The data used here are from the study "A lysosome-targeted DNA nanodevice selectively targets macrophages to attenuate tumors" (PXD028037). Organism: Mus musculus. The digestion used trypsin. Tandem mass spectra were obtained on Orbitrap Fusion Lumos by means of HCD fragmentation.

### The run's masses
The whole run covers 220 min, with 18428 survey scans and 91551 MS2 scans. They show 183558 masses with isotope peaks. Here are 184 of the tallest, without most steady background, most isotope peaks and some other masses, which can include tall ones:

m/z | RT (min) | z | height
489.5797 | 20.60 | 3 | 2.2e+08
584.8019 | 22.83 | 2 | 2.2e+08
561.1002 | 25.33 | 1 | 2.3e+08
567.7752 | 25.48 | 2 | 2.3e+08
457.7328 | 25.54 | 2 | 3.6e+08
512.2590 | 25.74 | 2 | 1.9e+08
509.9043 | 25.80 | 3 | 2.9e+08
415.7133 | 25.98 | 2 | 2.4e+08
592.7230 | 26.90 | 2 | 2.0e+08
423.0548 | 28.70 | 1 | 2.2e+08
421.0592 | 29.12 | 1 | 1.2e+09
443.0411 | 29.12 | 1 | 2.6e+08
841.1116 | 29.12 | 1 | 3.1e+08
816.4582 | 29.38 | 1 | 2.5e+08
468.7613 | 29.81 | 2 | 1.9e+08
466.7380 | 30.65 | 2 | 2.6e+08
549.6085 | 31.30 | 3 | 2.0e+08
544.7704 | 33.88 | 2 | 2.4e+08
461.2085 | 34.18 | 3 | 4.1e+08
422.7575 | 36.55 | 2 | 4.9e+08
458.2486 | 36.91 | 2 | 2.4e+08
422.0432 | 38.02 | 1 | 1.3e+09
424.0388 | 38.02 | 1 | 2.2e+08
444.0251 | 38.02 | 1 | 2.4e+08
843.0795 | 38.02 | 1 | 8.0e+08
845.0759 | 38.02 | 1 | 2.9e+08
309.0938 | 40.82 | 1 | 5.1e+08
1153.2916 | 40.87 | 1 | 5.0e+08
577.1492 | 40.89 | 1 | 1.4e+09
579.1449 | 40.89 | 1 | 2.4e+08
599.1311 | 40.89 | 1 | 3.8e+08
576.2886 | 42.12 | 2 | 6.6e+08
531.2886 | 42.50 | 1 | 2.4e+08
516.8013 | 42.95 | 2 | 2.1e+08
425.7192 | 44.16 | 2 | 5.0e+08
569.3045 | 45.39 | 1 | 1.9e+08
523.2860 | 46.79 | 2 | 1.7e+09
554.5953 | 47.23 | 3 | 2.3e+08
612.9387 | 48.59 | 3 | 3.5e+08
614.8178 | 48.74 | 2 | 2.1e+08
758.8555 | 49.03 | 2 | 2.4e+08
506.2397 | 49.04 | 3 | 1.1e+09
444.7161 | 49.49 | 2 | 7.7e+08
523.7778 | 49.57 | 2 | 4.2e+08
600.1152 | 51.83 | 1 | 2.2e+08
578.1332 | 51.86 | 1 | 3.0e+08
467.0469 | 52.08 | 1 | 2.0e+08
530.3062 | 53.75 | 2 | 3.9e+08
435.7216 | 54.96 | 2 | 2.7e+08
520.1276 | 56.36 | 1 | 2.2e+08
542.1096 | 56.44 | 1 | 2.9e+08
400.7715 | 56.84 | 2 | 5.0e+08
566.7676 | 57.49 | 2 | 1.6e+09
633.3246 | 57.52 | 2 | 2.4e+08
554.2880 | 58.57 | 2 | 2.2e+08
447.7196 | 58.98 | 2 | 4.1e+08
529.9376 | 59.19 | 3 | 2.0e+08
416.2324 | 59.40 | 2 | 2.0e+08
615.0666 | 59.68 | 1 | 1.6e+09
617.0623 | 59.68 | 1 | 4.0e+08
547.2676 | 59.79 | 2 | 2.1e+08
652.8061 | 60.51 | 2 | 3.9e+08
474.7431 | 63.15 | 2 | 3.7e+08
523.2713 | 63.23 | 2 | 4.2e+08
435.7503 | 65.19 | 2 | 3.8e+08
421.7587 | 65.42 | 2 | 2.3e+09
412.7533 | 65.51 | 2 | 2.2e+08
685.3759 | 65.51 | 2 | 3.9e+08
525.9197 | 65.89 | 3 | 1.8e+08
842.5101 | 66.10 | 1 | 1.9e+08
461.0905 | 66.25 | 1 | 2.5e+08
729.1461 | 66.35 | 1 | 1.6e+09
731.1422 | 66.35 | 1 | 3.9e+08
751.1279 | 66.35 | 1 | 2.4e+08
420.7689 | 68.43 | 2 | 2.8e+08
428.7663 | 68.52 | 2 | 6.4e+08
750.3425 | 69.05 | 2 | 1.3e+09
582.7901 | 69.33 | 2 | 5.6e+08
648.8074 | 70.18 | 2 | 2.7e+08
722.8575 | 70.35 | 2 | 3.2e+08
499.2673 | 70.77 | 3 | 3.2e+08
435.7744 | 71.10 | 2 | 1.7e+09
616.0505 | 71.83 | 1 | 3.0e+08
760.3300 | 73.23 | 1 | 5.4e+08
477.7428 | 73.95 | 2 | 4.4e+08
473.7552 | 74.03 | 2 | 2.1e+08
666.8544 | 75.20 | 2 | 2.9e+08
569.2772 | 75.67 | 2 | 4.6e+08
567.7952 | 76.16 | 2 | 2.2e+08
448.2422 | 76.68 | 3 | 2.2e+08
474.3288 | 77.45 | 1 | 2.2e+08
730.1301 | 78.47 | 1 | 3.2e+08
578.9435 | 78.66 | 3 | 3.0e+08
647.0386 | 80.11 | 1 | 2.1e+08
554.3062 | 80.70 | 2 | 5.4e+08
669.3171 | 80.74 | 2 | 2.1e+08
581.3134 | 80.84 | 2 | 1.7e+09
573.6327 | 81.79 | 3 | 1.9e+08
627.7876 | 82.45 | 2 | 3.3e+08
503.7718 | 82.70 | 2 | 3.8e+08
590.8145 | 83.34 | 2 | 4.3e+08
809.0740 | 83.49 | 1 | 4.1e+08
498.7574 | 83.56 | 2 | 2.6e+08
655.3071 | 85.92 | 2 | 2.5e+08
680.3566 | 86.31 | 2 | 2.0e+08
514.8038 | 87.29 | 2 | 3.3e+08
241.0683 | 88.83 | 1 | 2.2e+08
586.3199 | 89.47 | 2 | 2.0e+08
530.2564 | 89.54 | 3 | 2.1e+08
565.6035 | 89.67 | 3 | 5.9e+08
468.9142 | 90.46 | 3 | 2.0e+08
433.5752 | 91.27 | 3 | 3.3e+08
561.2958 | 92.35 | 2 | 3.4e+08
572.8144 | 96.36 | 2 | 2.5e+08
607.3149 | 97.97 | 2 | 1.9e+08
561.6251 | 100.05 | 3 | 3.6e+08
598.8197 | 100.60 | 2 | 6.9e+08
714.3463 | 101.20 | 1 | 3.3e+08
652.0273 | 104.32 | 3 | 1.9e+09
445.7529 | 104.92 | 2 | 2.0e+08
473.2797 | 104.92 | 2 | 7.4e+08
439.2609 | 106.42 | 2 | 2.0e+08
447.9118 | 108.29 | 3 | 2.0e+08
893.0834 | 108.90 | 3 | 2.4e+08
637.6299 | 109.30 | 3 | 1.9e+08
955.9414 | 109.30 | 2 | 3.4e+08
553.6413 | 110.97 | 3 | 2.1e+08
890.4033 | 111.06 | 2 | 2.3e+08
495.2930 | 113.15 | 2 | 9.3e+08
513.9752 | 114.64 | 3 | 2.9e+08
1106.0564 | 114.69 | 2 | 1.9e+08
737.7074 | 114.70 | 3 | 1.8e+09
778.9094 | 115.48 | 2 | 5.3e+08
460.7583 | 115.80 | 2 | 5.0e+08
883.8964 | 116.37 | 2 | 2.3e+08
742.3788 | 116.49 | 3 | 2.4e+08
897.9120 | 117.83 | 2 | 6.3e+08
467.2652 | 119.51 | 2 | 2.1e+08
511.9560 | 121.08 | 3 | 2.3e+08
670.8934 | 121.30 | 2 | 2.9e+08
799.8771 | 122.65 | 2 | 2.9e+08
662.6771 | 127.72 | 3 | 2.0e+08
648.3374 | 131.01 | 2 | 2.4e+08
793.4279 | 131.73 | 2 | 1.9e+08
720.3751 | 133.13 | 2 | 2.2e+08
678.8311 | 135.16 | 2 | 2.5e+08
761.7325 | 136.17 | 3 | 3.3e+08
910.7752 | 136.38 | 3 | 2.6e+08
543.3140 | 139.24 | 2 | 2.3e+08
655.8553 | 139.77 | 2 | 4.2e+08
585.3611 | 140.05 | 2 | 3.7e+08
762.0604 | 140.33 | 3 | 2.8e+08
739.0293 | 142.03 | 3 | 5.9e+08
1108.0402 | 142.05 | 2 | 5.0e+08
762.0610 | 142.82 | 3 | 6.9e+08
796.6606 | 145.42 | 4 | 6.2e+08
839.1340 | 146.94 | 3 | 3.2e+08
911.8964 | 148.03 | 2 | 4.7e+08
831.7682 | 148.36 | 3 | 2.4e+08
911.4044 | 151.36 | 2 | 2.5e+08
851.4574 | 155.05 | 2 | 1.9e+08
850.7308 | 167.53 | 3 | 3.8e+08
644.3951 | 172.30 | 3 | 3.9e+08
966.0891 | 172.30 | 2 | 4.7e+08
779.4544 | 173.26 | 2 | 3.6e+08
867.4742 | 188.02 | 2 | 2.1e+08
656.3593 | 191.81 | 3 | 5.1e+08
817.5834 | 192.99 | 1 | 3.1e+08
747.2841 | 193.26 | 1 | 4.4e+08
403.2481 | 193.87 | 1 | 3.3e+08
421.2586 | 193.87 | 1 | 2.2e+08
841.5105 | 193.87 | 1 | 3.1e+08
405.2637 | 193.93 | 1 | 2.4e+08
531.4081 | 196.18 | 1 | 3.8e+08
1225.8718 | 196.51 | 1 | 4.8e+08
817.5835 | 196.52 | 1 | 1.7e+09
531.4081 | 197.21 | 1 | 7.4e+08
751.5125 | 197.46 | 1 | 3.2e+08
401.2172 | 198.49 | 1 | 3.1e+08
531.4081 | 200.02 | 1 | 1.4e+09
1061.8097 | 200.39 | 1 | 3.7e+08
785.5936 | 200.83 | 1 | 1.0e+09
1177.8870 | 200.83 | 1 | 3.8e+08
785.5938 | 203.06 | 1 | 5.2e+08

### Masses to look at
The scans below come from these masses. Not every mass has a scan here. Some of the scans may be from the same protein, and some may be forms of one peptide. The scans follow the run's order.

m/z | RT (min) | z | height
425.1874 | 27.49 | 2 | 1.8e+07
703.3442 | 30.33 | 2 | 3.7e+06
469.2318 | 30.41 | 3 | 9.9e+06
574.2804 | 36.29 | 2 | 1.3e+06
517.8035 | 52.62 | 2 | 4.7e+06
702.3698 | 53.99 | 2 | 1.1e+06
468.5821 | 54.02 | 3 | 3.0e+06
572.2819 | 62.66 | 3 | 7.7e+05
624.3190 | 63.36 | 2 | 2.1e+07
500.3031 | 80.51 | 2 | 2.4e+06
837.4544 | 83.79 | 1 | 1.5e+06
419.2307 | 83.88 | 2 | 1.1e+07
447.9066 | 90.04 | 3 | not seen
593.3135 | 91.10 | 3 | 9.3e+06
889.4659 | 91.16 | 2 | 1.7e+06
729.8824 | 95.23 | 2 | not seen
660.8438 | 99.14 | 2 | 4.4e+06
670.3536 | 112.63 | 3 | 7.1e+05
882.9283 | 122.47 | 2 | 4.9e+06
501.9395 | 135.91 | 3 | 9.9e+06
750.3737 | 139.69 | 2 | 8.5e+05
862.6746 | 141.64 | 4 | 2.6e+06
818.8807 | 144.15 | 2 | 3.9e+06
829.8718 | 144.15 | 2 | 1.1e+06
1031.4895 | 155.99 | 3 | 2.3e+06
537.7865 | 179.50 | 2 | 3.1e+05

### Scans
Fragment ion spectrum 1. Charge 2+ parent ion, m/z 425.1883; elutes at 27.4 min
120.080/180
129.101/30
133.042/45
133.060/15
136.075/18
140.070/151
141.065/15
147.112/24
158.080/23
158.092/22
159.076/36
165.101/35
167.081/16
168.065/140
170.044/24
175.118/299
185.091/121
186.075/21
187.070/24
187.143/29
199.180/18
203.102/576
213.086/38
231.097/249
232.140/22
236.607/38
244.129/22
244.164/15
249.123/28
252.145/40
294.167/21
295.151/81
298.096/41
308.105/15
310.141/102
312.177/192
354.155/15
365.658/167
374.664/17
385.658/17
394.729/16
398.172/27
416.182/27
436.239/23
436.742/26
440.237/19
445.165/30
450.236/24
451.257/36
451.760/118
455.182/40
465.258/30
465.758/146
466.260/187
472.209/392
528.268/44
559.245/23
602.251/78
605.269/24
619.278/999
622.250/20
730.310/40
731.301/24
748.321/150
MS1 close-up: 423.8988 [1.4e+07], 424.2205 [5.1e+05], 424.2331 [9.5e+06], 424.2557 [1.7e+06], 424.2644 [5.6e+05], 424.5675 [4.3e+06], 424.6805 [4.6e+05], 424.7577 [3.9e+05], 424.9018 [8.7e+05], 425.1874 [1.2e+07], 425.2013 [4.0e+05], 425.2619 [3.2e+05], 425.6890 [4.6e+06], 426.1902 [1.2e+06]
Shortlist:
1. TEGGNSER: 0.25
Marked peaks: y1-NH3 (158.092), internal-EG-CO (159.076), y1 (175.118), internal-EG (187.070), a2 (203.102), b2-H2O (213.086), b2 (231.097), y6^2 (310.141), y7-H2O^2 (365.658), y7^2 (374.664), precursor-H2O^2 (416.182), y6-NH3 (602.251), y6 (619.278), y7-H2O (730.310), y7-NH3 (731.301), y7 (748.321)

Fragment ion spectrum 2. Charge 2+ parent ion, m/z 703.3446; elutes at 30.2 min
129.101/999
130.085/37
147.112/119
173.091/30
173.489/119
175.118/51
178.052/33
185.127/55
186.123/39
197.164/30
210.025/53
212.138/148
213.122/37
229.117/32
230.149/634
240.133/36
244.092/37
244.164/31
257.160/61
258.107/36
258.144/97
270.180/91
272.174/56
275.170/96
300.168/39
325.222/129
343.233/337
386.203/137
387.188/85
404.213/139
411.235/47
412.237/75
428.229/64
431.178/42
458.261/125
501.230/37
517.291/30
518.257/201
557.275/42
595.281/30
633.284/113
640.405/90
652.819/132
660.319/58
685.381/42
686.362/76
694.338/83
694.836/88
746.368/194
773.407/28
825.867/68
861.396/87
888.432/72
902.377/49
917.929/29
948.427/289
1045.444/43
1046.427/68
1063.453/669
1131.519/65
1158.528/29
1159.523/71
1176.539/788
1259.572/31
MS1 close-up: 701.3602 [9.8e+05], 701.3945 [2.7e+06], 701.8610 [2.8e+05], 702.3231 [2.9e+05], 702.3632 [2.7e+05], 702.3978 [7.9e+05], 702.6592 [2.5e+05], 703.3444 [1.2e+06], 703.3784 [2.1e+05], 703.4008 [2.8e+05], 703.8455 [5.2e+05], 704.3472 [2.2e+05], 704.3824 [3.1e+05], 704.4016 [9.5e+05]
Shortlist:
1. TKIDSDLDNEQK: 0.99
Marked peaks: y1-H2O (129.101), y1-NH3 (130.085), y1 (147.112), b2-H2O (212.138), b2-NH3 (213.122), internal-ID (229.117), b2 (230.149), internal-NE (244.092), y2-H2O (257.160), internal-EQ (258.107), y2-NH3 (258.144), y2 (275.170), b3-H2O (325.222), b3 (343.233), y3-H2O (386.203), y3-NH3 (387.188), y3 (404.213), internal-IDSD (431.178), b4 (458.261), y4-NH3 (501.230), y4 (518.257), y5 (633.284), y11^2 (652.819), b6 (660.319), precursor-H2O^2 (694.338), precursor-NH3^2 (694.836), y6 (746.368), b7 (773.407), y7 (861.396), b8 (888.432), y8 (948.427), y9-H2O (1045.444), y9-NH3 (1046.427), y9 (1063.453), b10 (1131.519), y10-H2O (1158.528), y10 (1176.539), b11 (1259.572)

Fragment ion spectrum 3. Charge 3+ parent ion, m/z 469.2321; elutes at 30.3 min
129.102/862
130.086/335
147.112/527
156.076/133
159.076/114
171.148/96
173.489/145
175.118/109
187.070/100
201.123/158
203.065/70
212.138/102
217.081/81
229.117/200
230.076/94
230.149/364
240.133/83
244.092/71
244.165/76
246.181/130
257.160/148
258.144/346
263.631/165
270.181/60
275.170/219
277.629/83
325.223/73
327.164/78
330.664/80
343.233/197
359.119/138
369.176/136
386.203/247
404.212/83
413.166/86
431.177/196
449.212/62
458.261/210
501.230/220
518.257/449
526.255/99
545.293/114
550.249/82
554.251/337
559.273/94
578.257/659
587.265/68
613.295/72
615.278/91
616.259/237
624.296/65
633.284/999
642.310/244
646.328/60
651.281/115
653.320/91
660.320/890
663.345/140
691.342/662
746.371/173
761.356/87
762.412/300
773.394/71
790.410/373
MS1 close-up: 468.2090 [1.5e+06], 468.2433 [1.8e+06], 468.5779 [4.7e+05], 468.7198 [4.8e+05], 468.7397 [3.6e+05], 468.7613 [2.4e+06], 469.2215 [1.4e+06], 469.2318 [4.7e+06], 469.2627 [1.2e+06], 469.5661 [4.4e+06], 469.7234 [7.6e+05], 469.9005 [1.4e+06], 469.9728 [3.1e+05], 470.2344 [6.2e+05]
The same neutral mass as scan 2, at another charge and at about the same time. Shared peaks include scan 2's b4, b6, y1, y2, y3, y4, y5 and y6.
Shortlist:
1. TKIDSDLDNEQK: 0.99
Marked peaks: y1-H2O (129.102), y1-NH3 (130.086), y1 (147.112), internal-ID-CO (201.123), internal-DS (203.065), b2-H2O (212.138), internal-ID (229.117), internal-DN (230.076), b2 (230.149), internal-NE (244.092), y2-H2O (257.160), y2-NH3 (258.144), y2 (275.170), b3-H2O (325.223), b6^2 (330.664), b3 (343.233), internal-DNE (359.119), y3-H2O (386.203), y3 (404.212), internal-IDSD (431.177), b4 (458.261), y4-NH3 (501.230), y4 (518.257), b5 (545.293), y5-H2O (615.278), y5-NH3 (616.259), y5 (633.284), b6-H2O (642.310), b6 (660.320), y6 (746.371)
Further peaks fit a co-eluting peptide: RYEEIVK/2 at m/z 468.76, with y2 (246.181), b3 (449.212), b4 (578.257), b5 (691.342), b6 (790.410)

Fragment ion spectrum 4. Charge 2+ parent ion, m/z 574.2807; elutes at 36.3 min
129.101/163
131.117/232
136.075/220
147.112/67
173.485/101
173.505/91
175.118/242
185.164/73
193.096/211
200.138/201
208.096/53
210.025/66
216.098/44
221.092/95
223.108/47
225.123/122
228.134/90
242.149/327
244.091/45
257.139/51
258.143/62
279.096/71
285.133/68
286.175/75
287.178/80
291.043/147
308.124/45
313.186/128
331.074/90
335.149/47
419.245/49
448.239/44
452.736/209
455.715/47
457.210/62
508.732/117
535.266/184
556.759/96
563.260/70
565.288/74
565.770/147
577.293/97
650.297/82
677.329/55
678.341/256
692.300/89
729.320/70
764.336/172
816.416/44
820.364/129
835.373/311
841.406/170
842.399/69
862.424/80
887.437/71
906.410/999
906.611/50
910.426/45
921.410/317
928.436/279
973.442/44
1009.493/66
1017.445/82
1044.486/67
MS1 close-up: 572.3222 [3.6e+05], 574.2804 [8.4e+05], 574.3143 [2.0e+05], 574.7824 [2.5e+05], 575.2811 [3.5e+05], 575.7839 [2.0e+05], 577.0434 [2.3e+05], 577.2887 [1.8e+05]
Shortlist:
1. LQAANDSIC(cam)R: 0.99
Marked peaks: y1 (175.118), b2-NH3 (225.123), b2 (242.149), b3 (313.186), y2 (335.149), y3 (448.239), y9-H2O^2 (508.732), y4 (535.266), precursor-NH3^2 (565.770), y5 (650.297), y6 (764.336), y7 (835.373), y8 (906.410), b9 (973.442), y9-NH3 (1017.445)
Further peaks fit a co-eluting peptide: NLTQEEMQR/2 at m/z 574.77, with b2 (228.134), y4 (563.260), y5 (692.300), y6 (820.364), y7 (921.410)

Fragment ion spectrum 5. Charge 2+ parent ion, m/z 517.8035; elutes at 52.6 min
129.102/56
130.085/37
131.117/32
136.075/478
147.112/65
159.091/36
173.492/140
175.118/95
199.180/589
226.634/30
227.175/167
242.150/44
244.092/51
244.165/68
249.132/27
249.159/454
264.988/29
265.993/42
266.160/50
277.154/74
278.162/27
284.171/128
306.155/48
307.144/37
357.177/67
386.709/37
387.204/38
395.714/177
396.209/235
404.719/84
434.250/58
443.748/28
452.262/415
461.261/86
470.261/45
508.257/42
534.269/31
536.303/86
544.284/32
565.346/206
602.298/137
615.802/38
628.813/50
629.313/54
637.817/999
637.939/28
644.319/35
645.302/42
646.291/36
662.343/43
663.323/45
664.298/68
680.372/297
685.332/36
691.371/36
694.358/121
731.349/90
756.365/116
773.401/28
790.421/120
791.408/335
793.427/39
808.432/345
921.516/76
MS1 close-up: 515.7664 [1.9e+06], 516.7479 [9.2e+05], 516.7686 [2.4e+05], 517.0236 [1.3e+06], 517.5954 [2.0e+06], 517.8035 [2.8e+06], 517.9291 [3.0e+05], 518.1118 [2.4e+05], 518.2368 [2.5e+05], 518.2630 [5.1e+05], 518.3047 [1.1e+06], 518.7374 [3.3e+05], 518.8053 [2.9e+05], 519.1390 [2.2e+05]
Shortlist:
1. LLQDLPAHK: 0.99
Marked peaks: y1-H2O (129.102), y1-NH3 (130.085), y1 (147.112), a2 (199.180), y4^2 (226.634), b2 (227.175), internal-LQ (242.150), internal-QD (244.092), y2-H2O (266.160), y2 (284.171), internal-PAH (306.155), internal-LQD (357.177), y7-H2O^2 (395.714), y7-NH3^2 (396.209), y7^2 (404.719), y4-H2O (434.250), y4 (452.262), y8^2 (461.261), b4 (470.261), y5 (565.346), y6 (680.372), y7-H2O (790.421), y7-NH3 (791.408), y7 (808.432), y8 (921.516)

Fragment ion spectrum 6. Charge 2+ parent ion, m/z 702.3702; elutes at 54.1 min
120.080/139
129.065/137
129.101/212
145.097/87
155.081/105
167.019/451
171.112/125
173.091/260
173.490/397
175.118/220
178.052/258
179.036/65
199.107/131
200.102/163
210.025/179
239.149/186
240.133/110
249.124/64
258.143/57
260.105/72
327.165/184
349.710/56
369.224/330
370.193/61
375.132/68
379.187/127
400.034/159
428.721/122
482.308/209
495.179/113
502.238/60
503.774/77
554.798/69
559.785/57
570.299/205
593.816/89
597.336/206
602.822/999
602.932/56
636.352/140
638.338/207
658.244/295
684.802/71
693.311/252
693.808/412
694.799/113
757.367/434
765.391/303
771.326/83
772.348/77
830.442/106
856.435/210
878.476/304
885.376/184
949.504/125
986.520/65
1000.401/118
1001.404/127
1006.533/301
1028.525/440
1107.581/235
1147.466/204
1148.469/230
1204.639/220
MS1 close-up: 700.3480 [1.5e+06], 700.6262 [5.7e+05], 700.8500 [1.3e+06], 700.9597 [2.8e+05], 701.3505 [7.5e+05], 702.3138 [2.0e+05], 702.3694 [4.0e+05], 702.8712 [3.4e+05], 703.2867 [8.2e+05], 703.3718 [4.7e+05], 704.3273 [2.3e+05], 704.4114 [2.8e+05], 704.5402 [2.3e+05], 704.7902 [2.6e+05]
Shortlist:
1. GAAPTGAIETTMKR: 0.99
Marked peaks: b2 (129.065), y1 (175.118), b3 (200.102), internal-AAP (240.133), internal-APTG (327.165), y9^2 (503.774), y11-H2O^2 (593.816), y11^2 (602.822), y5 (636.352), y12^2 (638.338), y6 (765.391), y7 (878.476), y8 (949.504), y9 (1006.533), y10 (1107.581), y11 (1204.639)

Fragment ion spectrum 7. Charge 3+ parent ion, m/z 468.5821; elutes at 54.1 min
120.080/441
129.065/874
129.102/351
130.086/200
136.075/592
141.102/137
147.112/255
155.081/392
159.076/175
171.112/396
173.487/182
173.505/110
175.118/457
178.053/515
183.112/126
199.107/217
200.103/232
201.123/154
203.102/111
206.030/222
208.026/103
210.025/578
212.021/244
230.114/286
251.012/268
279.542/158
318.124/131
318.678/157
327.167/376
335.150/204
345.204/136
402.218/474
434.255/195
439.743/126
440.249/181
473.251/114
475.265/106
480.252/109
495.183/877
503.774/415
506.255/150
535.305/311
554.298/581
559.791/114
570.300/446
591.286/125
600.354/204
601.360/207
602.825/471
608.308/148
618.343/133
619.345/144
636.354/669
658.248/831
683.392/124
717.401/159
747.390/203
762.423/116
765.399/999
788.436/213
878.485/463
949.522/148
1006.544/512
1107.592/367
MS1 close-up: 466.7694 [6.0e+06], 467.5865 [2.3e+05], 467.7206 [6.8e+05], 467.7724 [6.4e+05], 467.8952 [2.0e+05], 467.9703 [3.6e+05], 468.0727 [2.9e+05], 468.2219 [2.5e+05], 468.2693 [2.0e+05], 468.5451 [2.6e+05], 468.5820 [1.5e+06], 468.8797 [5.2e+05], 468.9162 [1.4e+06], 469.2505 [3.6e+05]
The same neutral mass as scan 6, at another charge and at about the same time. The peaks in common include scan 6's y5, y6, y7, y8, y9, y9^2, y10 and y11^2.
Shortlist:
1. GAAPTGAIETTMKR: 0.99
Marked peaks: b2 (129.065), y1 (175.118), b3 (200.103), internal-TGA (230.114), y5^2 (318.678), internal-APTG (327.167), y11^3 (402.218), y3 (434.255), y7^2 (439.743), internal-PTGAI (440.249), y8^2 (475.265), y9^2 (503.774), y4 (535.305), y10^2 (554.298), y11^2 (602.825), y5-H2O (618.343), y5 (636.354), y6-H2O (747.390), y6 (765.399), y7 (878.485), y8 (949.522), y9 (1006.544), y10 (1107.592)

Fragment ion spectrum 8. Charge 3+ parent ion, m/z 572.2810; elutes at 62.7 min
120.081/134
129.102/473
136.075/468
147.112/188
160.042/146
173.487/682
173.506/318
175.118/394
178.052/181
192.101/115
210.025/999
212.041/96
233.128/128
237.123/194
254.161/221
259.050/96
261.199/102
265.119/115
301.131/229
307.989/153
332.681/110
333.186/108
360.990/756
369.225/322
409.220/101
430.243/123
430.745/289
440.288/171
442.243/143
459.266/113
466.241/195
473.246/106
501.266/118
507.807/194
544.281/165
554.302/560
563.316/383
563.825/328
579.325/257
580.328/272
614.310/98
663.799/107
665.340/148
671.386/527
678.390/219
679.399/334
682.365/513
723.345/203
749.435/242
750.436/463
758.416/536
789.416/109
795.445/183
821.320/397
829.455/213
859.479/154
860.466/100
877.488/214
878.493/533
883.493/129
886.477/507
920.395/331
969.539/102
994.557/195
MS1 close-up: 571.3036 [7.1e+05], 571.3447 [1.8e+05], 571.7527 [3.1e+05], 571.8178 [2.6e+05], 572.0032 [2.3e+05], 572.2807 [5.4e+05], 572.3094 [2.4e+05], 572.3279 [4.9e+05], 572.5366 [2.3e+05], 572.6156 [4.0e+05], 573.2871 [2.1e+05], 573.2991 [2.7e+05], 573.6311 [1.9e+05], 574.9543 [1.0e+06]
Shortlist:
1. RPSTS(ph)PDVLQGQPPR: 0.95
Marked peaks: y1 (175.118), b2 (254.161), y3 (369.225), b4 (442.243), y5 (554.302), y6-NH3 (665.340), y6 (682.365), b7-H3PO4 (723.345), y7 (795.445), b7 (821.320), y8-NH3 (877.488), b8 (920.395)

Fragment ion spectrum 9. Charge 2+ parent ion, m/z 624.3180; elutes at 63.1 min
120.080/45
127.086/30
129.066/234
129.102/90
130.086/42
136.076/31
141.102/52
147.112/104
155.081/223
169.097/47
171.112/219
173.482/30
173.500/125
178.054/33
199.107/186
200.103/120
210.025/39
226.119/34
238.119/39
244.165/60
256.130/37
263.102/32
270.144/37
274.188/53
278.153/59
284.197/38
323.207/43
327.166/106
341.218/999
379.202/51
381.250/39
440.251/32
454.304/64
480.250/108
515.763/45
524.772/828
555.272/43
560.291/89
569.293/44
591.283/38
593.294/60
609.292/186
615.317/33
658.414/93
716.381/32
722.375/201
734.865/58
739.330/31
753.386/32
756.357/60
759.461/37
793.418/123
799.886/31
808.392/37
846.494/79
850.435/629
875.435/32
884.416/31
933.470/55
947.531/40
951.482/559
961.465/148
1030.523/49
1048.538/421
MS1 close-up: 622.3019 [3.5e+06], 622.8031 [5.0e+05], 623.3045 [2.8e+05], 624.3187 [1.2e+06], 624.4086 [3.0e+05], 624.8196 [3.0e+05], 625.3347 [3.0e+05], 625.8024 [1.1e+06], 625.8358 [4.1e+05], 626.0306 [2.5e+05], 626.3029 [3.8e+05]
Relative to scan 7, this peptide measures about 156.10 Da lighter. The peaks in common include scan 7's b2 and b3. Shifted by that mass: that scan's y3 to 278.153 (y2 here), y4 to 379.202 (y3 here), y5 to 480.250 (y4 here), y6 to 609.292 (y5 here), y7 to 722.375 (y6 here).
Shortlist:
1. GAAPTGAIETTMK: 0.99
Marked peaks: b2 (129.066), y1-H2O (129.102), y1-NH3 (130.086), internal-AP-CO (141.102), y1 (147.112), internal-AP (169.097), internal-PT-CO (171.112), internal-PT (199.107), b3 (200.103), internal-PTG-H2O (238.119), internal-PTG (256.130), internal-APT (270.144), y2 (278.153), internal-APTG (327.166), y3 (379.202), internal-PTGAI (440.251), y4 (480.250), y10-H2O^2 (515.763), y10^2 (524.772), y11^2 (560.291), internal-PTGAIE (569.293), y5-H2O (591.283), y5 (609.292), precursor-H2O^2 (615.317), y6 (722.375), y7 (793.418), y8 (850.435), y9-H2O (933.470), y9 (951.482), y10-H2O (1030.523), y10 (1048.538)

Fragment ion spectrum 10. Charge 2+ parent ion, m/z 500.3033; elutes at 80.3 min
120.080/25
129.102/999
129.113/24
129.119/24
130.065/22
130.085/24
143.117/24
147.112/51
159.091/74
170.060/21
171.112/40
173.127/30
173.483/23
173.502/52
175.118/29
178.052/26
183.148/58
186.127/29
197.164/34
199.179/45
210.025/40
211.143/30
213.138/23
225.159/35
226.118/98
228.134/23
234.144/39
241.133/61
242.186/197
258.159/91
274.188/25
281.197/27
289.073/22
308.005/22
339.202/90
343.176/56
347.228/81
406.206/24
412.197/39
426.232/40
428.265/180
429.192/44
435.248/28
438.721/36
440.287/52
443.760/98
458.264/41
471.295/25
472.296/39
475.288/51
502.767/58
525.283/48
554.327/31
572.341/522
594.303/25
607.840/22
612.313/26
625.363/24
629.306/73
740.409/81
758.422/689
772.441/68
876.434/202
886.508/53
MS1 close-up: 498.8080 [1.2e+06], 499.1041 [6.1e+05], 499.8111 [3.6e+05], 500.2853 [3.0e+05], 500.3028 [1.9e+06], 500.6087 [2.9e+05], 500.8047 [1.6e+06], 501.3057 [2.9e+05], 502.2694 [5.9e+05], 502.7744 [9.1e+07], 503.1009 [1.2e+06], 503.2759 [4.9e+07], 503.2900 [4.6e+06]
Shortlist:
1. LKWPQLSK: 0.99
Marked peaks: y1-H2O (129.102), y1-NH3 (130.085), y1 (147.112), W immonium (159.091), b2-NH3 (225.159), internal-PQ (226.118), y2 (234.144), b2 (242.186), internal-PQL (339.202), y3 (347.228), internal-WPQ (412.197), internal-PQLS (426.232), b3 (428.265), y7-NH3^2 (435.248), y7^2 (443.760), y4-NH3 (458.264), y4 (475.288), internal-WPQL (525.283), y5-H2O (554.327), y5 (572.341), y6-H2O (740.409), y6 (758.422), y7 (886.508)

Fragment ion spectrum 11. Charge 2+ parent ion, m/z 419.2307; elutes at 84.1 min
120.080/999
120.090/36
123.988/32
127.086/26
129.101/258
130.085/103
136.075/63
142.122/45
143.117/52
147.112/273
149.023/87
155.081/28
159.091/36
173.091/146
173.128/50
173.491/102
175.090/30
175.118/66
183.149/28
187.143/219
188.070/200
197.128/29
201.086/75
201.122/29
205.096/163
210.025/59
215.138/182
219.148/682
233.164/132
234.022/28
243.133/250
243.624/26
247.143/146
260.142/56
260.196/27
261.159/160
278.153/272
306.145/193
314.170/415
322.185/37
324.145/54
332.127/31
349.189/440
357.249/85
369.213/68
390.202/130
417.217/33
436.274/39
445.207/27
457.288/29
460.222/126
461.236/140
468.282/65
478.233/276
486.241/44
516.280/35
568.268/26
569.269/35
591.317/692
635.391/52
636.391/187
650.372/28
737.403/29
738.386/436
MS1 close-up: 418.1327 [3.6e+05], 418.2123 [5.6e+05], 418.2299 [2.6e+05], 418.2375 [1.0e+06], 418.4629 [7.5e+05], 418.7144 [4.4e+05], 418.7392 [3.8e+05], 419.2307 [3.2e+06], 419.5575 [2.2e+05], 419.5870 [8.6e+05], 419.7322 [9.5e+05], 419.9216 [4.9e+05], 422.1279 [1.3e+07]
Shortlist:
1. VFLEAMK: 0.99
Marked peaks: F immonium (120.080), y1-H2O (129.101), y1-NH3 (130.085), y1 (147.112), internal-EA-CO (173.091), internal-EA (201.086), internal-LE-CO (215.138), a2 (219.148), internal-FL-CO (233.164), internal-LE (243.133), b2 (247.143), y2-H2O (260.142), internal-FL (261.159), y2 (278.153), internal-LEA (314.170), internal-EAM (332.127), y3 (349.189), internal-FLE (390.202), internal-LEAM (445.207), y4-H2O (460.222), internal-FLEA (461.236), y4 (478.233), y5 (591.317), y6 (738.386)

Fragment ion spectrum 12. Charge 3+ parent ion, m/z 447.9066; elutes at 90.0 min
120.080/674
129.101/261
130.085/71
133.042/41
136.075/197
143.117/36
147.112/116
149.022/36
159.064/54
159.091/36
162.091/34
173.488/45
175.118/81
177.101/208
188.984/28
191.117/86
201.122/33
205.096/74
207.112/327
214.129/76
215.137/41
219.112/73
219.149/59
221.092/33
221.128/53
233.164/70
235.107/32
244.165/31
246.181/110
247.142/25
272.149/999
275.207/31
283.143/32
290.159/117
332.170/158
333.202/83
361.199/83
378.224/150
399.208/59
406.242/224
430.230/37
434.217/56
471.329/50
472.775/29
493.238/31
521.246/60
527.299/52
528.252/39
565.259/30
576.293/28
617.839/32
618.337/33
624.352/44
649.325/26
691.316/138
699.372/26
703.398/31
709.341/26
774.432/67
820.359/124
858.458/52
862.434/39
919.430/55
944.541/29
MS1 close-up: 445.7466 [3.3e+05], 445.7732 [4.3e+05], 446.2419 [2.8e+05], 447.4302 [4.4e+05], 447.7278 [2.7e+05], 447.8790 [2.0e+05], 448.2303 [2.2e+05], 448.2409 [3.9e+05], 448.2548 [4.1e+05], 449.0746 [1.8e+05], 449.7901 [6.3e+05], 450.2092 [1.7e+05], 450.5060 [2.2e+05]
Shortlist:
1. SFYGIADKVDVK: 0.99
Marked peaks: F immonium (120.080), y1-H2O (129.101), y1-NH3 (130.085), Y immonium (136.075), y1 (147.112), a2 (207.112), b2 (235.107), y2 (246.181), y9^2 (472.775), y6 (703.398), y7 (774.432), y9 (944.541)
Further peaks fit a co-eluting peptide: GFAFVEYESHR/3 at m/z 447.88, with y1 (175.118), b2 (205.096), y3 (399.208), y4 (528.252), y5 (691.316), y6 (820.359), y7 (919.430)

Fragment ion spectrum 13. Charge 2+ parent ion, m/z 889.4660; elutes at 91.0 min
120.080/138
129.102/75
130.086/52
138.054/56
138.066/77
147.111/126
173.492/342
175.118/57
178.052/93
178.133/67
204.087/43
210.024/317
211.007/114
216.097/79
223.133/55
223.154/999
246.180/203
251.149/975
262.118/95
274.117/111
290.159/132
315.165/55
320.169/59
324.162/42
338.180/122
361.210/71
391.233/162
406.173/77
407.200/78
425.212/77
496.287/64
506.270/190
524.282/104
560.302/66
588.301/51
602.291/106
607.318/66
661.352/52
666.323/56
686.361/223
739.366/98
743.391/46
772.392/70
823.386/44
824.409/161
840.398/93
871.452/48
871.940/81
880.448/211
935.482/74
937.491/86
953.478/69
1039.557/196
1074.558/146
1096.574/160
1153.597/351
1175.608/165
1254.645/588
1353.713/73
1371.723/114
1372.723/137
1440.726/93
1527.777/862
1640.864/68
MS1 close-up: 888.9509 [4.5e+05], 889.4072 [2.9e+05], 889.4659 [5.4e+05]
Shortlist:
1. HISSVTGGPVAAVTYYR: 0.99
Marked peaks: y1 (175.118), internal-TGG (216.097), a2 (223.154), b2 (251.149), internal-VTGG (315.165), b3-H2O (320.169), b3 (338.180), b4-H2O (407.200), b4 (425.212), a5 (496.287), b5-H2O (506.270), b5 (524.282), y4 (602.291), b6-H2O (607.318), b8 (739.366), y6 (772.392), precursor-H2O^2 (880.448), b10 (935.482), y9 (1039.557), y10 (1096.574), y11 (1153.597), y12 (1254.645), y13 (1353.713), b15 (1440.726), y15 (1527.777), y16 (1640.864)
Further peaks fit a co-eluting peptide: GSFNPVTHIYTAQDVK/2 at m/z 888.95, with y1 (147.111), y2 (246.180), b4 (406.173), y5 (560.302), y6 (661.352), y7 (824.409), b8 (840.398), y8 (937.491), b9 (953.478), y9 (1074.558), y10 (1175.608), y12 (1371.723)

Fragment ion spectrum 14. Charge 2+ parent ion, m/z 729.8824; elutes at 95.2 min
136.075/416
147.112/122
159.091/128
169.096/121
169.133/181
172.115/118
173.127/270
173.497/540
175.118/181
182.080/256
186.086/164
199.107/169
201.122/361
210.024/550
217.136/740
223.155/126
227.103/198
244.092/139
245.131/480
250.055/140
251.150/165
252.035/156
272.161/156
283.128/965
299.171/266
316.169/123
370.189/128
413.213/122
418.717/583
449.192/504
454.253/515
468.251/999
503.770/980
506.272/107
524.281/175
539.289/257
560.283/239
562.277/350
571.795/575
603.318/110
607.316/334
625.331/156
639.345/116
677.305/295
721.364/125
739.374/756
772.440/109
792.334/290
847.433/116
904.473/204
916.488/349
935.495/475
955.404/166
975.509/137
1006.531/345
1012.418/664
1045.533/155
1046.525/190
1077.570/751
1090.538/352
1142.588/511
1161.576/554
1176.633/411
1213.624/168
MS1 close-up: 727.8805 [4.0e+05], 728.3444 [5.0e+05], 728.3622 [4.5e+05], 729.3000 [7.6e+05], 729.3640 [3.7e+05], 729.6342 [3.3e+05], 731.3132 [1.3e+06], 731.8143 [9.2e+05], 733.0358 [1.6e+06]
Compared with scan 13, this peptide measures about 319.17 Da lighter. Recurring here: scan 13's b2, b5, b8 and b10. Shifted by that mass: that scan's y4 to 283.128 (y2 here).
Shortlist:
1. HISSVTGGPVAAVTY: 0.99
Marked peaks: Y immonium (136.075), internal-IS-CO (173.127), y1 (182.080), internal-IS (201.122), a2 (223.155), b2 (251.150), internal-AVT (272.161), y2 (283.128), b8^2 (370.189), b9^2 (418.717), b10^2 (468.251), b11^2 (503.770), b5-H2O (506.272), b5 (524.281), b12^2 (539.289), b6-H2O (607.316), b6 (625.331), b14^2 (639.345), precursor-NH3^2 (721.364), b8 (739.374), b10 (935.495), b11 (1006.531), b12 (1077.570), b13 (1176.633)

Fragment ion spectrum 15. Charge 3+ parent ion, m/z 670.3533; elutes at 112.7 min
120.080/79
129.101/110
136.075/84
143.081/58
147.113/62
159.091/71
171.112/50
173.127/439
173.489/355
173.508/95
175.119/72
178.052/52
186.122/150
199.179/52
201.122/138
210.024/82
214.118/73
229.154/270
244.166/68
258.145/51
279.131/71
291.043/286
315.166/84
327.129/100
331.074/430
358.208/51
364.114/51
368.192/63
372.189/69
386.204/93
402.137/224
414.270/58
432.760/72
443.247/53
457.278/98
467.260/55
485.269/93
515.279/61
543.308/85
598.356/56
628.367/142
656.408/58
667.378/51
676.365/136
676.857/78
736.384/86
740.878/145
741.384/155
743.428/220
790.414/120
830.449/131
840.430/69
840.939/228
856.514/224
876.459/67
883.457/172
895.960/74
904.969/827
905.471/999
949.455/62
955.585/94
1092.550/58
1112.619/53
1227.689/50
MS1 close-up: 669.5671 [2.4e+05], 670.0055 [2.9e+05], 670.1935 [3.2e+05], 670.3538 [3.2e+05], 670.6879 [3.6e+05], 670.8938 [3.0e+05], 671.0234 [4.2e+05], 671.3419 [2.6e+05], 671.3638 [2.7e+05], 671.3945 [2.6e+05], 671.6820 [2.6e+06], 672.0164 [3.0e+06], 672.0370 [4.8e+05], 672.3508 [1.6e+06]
Shortlist:
1. TVGATVEFTVGDRPVTGFR: 0.90
Marked peaks: F immonium (120.080), a2 (173.127), y1 (175.119), b2 (201.122), b3 (258.145), y13^2 (740.878), y13^2 13C (741.384), y14^2 (790.414), y15^2 (840.939), y16^2 (876.459), y17-H2O^2 (895.960), y17^2 (904.969), y17^2 13C (905.471)

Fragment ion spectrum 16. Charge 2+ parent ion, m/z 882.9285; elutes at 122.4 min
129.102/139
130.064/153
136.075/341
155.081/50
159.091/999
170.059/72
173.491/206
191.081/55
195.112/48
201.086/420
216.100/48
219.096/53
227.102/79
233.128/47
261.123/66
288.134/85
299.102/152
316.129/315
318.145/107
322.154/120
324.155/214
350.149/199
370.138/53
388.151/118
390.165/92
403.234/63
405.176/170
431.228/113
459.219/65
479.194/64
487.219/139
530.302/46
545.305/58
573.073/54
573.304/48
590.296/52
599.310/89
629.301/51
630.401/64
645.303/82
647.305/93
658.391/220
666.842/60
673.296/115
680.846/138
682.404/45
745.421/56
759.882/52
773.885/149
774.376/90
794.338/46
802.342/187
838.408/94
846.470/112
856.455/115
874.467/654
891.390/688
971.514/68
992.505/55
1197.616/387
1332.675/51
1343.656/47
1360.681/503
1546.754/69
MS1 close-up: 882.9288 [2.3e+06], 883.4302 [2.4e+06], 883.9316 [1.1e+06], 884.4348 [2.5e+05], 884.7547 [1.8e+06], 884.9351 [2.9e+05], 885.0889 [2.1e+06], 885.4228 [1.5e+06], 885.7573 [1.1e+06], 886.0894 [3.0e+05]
Shortlist:
1. KVGPYISEPPEYWEA: 0.99
Marked peaks: Y immonium (136.075), internal-GP (155.081), W immonium (159.091), internal-PP (195.112), y2-H2O (201.086), y2 (219.096), internal-EP (227.102), internal-PY-CO (233.128), internal-PY (261.123), internal-WE-CO (288.134), internal-WE (316.129), internal-GPY (318.145), internal-YW-CO (322.154), internal-EPP (324.155), internal-YW (350.149), internal-PEY (390.165), y3 (405.176), internal-GPYI (431.228), internal-EYW (479.194), internal-PPEY (487.219), b5 (545.305), b11-H2O^2 (590.296), b11^2 (599.310), a6 (630.401), b6 (658.391), internal-PPEYW (673.296), b12^2 (680.846), b7 (745.421), b13^2 (773.885), y6 (794.338), internal-PPEYWE (802.342), b14^2 (838.408), a8 (846.470), b8-H2O (856.455), b8 (874.467), y7 (891.390), b9 (971.514), b11 (1197.616), a12 (1332.675), b12-NH3 (1343.656), b12 (1360.681), b13 (1546.754)

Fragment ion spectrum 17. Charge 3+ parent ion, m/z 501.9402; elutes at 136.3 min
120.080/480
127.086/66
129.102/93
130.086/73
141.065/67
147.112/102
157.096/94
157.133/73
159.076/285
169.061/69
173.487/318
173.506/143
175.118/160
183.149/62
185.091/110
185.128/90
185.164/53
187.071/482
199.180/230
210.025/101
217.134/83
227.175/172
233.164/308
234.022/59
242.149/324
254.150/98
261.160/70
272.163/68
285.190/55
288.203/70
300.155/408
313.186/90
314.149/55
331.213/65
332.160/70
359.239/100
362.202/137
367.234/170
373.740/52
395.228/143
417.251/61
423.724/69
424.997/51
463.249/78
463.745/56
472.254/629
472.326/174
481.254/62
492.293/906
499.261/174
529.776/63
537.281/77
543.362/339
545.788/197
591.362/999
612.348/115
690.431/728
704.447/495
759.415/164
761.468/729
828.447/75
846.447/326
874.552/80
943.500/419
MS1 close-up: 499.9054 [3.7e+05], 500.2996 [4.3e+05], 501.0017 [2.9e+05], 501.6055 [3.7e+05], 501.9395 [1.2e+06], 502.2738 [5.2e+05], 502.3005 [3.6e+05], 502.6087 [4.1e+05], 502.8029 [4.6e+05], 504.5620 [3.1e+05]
Shortlist:
1. DAILFPSFIHSQK via the M+1 peak: 0.90
Marked peaks: F immonium (120.080), y1-H2O (129.102), y1-NH3 (130.086), y1 (147.112), a2 (159.076), b2-H2O (169.061), b2 (187.071), a3 (272.163), b3 (300.155), internal-FPS-H2O (314.149), internal-FPS (332.160), y3 (362.202), b4-H2O (395.228), y7^2 (423.724), y8-H2O^2 (463.249), y8-NH3^2 (463.745), y8^2 (472.254), y4-H2O (481.254), y4 (499.261), y9^2 (545.788), y5 (612.348), y6 (759.415), y7 (846.447), y8 (943.500)

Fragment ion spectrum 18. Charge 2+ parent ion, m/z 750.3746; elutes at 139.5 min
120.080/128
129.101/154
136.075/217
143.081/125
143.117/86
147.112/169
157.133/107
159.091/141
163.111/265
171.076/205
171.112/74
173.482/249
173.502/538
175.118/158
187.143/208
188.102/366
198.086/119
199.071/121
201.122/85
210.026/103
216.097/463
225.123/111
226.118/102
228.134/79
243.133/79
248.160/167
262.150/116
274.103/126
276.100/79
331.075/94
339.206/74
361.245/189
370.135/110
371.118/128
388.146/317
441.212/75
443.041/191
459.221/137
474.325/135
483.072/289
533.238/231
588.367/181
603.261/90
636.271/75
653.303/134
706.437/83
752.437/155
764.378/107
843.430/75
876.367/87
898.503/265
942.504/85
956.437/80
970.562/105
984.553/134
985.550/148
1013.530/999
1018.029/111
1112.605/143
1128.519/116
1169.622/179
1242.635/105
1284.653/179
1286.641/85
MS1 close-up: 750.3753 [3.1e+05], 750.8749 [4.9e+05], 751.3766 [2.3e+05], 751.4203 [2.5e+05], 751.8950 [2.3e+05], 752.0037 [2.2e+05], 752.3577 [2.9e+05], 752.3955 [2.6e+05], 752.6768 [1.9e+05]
Shortlist:
1. NTDGVN(deam)FYNILTK: 0.99
Marked peaks: F immonium (120.080), y1-H2O (129.101), Y immonium (136.075), y1 (147.112), a2 (188.102), b2-H2O (198.086), b2-NH3 (199.071), b2 (216.097), internal-NI (228.134), y2 (248.160), internal-TDG (274.103), y3 (361.245), b4-H2O (370.135), b4-NH3 (371.118), b4 (388.146), y4 (474.325), y5 (588.367), y7 (898.503), y8 (1013.530), y9 (1112.605), y10 (1169.622), y11 (1284.653)

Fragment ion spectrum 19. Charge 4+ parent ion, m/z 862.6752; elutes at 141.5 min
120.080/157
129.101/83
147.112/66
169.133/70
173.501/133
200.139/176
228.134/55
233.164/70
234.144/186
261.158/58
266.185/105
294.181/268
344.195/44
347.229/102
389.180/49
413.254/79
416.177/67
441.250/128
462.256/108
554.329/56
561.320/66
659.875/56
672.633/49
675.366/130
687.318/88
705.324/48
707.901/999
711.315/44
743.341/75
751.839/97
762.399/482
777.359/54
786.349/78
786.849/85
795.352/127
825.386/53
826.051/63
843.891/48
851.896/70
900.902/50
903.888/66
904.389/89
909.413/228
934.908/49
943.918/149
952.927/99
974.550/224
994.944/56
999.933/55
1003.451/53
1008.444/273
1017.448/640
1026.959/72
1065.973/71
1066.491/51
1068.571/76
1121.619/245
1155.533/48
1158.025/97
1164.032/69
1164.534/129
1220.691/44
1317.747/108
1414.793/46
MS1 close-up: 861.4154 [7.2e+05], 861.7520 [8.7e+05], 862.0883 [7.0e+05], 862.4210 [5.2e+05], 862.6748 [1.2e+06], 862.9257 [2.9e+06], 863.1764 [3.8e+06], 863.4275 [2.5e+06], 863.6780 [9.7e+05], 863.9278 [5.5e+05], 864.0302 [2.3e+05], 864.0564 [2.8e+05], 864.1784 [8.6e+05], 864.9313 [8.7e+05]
Shortlist:
1. NIKDYC(cam)SNHLQESLDSEPPVFLVSNVDISK: 0.99
Marked peaks: F immonium (120.080), y1-H2O (129.101), y1 (147.112), a2 (200.139), b2 (228.134), internal-FL-CO (233.164), y2 (234.144), internal-FL (261.158), internal-PPV (294.181), internal-PVF (344.195), y3 (347.229), internal-SNVD (416.177), internal-PPVF (441.250), y4 (462.256), y5 (561.320), y6 (675.366), b11^2 (687.318), y13^2 (707.901), b19^3 (743.341), b12^2 (751.839), y7 (762.399), b13-H2O^2 (786.349), b13-H2O^2 13C (786.849), b13^2 (795.352), b21^3 (825.386), b14^2 (851.896), b15-NH3^2 (900.902), b15^2 (909.413), b16-H2O^2 (943.918), b16^2 (952.927), y9 (974.550), b17-H2O^2 (1008.444), b17^2 (1017.448), b18^2 (1065.973), y10 (1121.619), b20^2 (1164.032), b20^2 13C (1164.534), y11 (1220.691), y12 (1317.747), y13 (1414.793)

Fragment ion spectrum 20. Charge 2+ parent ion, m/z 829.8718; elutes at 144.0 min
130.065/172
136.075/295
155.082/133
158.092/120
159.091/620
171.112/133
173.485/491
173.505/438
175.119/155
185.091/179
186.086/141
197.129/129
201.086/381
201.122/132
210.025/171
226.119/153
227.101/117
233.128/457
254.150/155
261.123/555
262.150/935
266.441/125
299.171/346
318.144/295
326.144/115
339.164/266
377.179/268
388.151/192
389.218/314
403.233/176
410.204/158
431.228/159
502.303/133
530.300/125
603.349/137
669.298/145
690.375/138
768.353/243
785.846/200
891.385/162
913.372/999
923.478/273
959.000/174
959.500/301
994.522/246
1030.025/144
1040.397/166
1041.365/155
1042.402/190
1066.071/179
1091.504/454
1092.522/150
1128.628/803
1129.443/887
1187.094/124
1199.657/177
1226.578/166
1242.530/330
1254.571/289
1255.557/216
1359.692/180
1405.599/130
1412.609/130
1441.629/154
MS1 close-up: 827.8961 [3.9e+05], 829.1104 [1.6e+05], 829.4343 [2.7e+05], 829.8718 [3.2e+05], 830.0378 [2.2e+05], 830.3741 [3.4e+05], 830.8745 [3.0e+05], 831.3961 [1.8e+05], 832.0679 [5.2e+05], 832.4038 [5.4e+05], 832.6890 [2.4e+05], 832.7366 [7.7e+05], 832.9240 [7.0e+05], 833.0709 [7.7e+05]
Relative to scan 16, this peptide measures about 106.11 Da lighter. Shared peaks include scan 16's y7. Shifted by that mass: scan 16's b8 to 768.353 (b7 here), b11 to 1091.504 (b10 here), b12 to 1254.571 (b11 here).
Shortlist:
1. VGPYISEPPEYWEA, carrying a sodium ion in place of a proton (+21.982 Da) at an undetermined site: 0.90
Marked peaks: Y immonium (136.075), W immonium (159.091), y2-H2O (201.086), b3 (254.150), internal-GPY (318.144), internal-GPYI (431.228), a5 (502.303), b5 (530.300), b7 (768.353), y7 (891.385), y8 (1042.402), b10 (1091.504), y9 (1129.443), a11 (1226.578), y10 (1242.530), b11 (1254.571), y11 (1405.599)

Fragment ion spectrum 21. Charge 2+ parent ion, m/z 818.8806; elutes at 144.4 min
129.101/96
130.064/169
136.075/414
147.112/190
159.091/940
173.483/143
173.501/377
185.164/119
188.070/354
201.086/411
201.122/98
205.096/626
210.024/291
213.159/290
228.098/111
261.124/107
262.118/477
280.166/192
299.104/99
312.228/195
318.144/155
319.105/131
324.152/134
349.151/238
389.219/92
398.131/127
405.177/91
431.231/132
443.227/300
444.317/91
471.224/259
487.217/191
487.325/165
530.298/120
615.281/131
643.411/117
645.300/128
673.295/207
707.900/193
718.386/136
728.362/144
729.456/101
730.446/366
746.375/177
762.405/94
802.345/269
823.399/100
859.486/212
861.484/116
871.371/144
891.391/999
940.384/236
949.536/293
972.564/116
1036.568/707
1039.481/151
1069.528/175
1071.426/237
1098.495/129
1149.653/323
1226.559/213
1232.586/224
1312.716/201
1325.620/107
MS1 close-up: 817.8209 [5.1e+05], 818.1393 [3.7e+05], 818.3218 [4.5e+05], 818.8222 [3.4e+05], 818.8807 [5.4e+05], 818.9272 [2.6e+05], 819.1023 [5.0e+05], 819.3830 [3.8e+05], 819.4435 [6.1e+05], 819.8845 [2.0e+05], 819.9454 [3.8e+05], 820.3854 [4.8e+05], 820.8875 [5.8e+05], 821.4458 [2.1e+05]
Relative to scan 20, this peptide measures about 21.98 Da lighter. Shared peaks include that scan's b5 and y7. Moved by the same mass: that scan's b7 to 746.375, b10 to 1069.528, b11 to 1232.586.
Shortlist:
1. VGPYISEPPEYWEA: 0.90
Marked peaks: a2 (129.101), Y immonium (136.075), W immonium (159.091), y2-H2O (201.086), internal-GPY (318.144), y3 (405.177), internal-GPYI (431.231), internal-PPEY (487.217), b5 (530.298), internal-PPEYW (673.295), b7-H2O (728.362), b7 (746.375), internal-PPEYWE (802.345), y7 (891.391), b10 (1069.528), b11 (1232.586)
Further peaks fit a co-eluting peptide: EPVYLSGYGVELAIK/2 at m/z 819.44, with y1 (147.112), y4 (444.317), y7 (729.456), y9 (949.536), y10 (1036.568), y11 (1149.653), y12 (1312.716)

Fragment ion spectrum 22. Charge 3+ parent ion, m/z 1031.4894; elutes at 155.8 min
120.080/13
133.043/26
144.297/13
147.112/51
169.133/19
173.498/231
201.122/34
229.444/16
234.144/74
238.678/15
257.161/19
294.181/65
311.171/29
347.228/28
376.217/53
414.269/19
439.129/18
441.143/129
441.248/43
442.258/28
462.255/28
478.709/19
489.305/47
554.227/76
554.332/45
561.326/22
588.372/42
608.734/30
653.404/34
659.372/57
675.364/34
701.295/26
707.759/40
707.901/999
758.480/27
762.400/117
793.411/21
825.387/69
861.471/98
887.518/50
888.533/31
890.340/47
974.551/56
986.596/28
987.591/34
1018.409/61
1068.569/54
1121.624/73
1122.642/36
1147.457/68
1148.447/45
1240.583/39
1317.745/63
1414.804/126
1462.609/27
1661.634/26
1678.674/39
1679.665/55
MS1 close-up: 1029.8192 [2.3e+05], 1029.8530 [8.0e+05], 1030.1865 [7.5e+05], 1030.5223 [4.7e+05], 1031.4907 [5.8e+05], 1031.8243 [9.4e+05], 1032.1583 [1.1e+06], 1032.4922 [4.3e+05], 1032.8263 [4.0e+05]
Relative to scan 19, this peptide measures about 355.23 Da lighter. The peaks in common include that scan's y5, y6, y7, y9, y10, y12, y13 and y13^2.
Shortlist:
1. DYC(cam)SNHLQESLDSEPPVFLVSNVDISK: 0.99
Marked peaks: F immonium (120.080), C(cam) immonium (133.043), y1 (147.112), internal-SL (201.122), y2 (234.144), internal-PPV (294.181), y3 (347.228), b3 (439.129), internal-PPVF (441.248), y4 (462.255), internal-PPVFL (554.332), y5 (561.326), b10-H2O^2 (608.734), internal-PPVFLV (653.404), y12^2 (659.372), y6 (675.364), y13^2 (707.901), y7 (762.400), y8 (861.471), b7 (890.340), y9 (974.551), b8 (1018.409), y10 (1121.624), b9 (1147.457), y12 (1317.745), y13 (1414.804), b12 (1462.609), b14-NH3 (1661.634), b14 (1678.674), b14 13C (1679.665)
Further peaks fit a co-eluting peptide: LGGTIDDC(cam)ELVEGLVLTQK/2 at m/z 1030.53, with y3 (376.217), y4 (489.305), y5 (588.372), y7 (758.480), y8 (887.518)

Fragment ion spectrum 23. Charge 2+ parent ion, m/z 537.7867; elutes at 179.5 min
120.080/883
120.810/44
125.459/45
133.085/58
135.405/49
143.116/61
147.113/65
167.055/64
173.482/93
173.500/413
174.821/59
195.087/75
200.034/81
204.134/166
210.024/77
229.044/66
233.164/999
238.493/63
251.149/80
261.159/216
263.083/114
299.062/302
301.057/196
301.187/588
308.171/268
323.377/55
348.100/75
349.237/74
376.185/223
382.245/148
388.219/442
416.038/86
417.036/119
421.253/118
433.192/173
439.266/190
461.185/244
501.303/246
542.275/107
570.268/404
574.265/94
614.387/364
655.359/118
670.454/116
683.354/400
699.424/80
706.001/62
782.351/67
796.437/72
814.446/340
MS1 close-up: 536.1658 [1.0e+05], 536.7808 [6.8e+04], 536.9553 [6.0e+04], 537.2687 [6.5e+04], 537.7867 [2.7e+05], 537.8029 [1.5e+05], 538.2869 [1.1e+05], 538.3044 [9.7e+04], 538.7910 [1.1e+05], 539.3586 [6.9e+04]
Shortlist:
1. C(pyrocam)FGLLLSPGK: 0.70
Marked peaks: F immonium (120.080), y1 (147.113), y2 (204.134), a2 (263.083), y3 (301.187), b3 (348.100), y4 (388.219), a4 (433.192), b4 (461.185), y5 (501.303), b5 (574.265), y6 (614.387)

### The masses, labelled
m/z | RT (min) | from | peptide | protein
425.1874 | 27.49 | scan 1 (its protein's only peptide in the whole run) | TEGGNSER (only a guess) | H2-Ab1, if the peptide is right (rests on one peptide)
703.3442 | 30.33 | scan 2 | TKIDSDLDNEQK | Tgtp1
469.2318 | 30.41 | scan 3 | TKIDSDLDNEQK | Tgtp1
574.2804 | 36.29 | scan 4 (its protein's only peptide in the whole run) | LQAANDSIC(cam)R | Bloc1s5 (rests on one peptide)
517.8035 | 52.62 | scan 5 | LLQDLPAHK | Tgtp1
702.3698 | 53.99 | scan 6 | GAAPTGAIETTMKR | Tgtp1
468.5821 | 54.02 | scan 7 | GAAPTGAIETTMKR | Tgtp1
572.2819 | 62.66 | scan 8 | RPSTS(ph)PDVLQGQPPR | Ube2j1
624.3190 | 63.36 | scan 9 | GAAPTGAIETTMK | Tgtp1
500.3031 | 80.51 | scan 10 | LKWPQLSK | Scpep1
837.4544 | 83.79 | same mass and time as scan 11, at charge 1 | VFLEAMK | Tgtp1
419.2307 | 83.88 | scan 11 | VFLEAMK | Tgtp1
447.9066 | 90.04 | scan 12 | SFYGIADKVDVK | Mgat2
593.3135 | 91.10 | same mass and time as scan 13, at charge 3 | HISSVTGGPVAAVTYYR | Tgtp1
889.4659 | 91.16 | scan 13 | HISSVTGGPVAAVTYYR | Tgtp1
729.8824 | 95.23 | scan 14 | HISSVTGGPVAAVTY | Tgtp1
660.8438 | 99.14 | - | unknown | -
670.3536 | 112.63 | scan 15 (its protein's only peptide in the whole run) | TVGATVEFTVGDRPVTGFR | Unc119b (rests on one peptide)
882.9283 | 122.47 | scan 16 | KVGPYISEPPEYWEA | Tgtp1
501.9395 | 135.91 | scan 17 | DAILFPSFIHSQK via the M+1 peak | Cat
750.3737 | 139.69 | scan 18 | NTDGVN(deam)FYNILTK | Scpep1
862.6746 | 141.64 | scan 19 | NIKDYC(cam)SNHLQESLDSEPPVFLVSNVDISK | Tgtp1
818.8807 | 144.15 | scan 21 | VGPYISEPPEYWEA | Tgtp1
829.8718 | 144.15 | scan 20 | VGPYISEPPEYWEA with a sodium ion in place of a proton (+21.982 Da); the site is not settled | Tgtp1
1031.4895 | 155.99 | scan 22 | DYC(cam)SNHLQESLDSEPPVFLVSNVDISK | Tgtp1
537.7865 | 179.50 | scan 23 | C(pyrocam)FGLLLSPGK (uncertain) | Rabgap1, if the peptide is right

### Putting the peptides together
- Scans 2, 3, 5, 6, 7, 9, 11, 13, 14, 16, 19, 20, 21 and 22: 11 peptides of T-cell-specific guanine nucleotide triphosphate-binding protein 1 (Tgtp1, Q62293). These scans cover residues 85-98, 170-181, 195-224, 234-242, 269-275, 355-371 and 401-415 of its 415 residues.
- Scans 10 and 18: 2 peptides of Retinoid-inducible serine carboxypeptidase (Scpep1, Q920A5). These scans cover residues 263-275 and 386-393 of its 452 residues.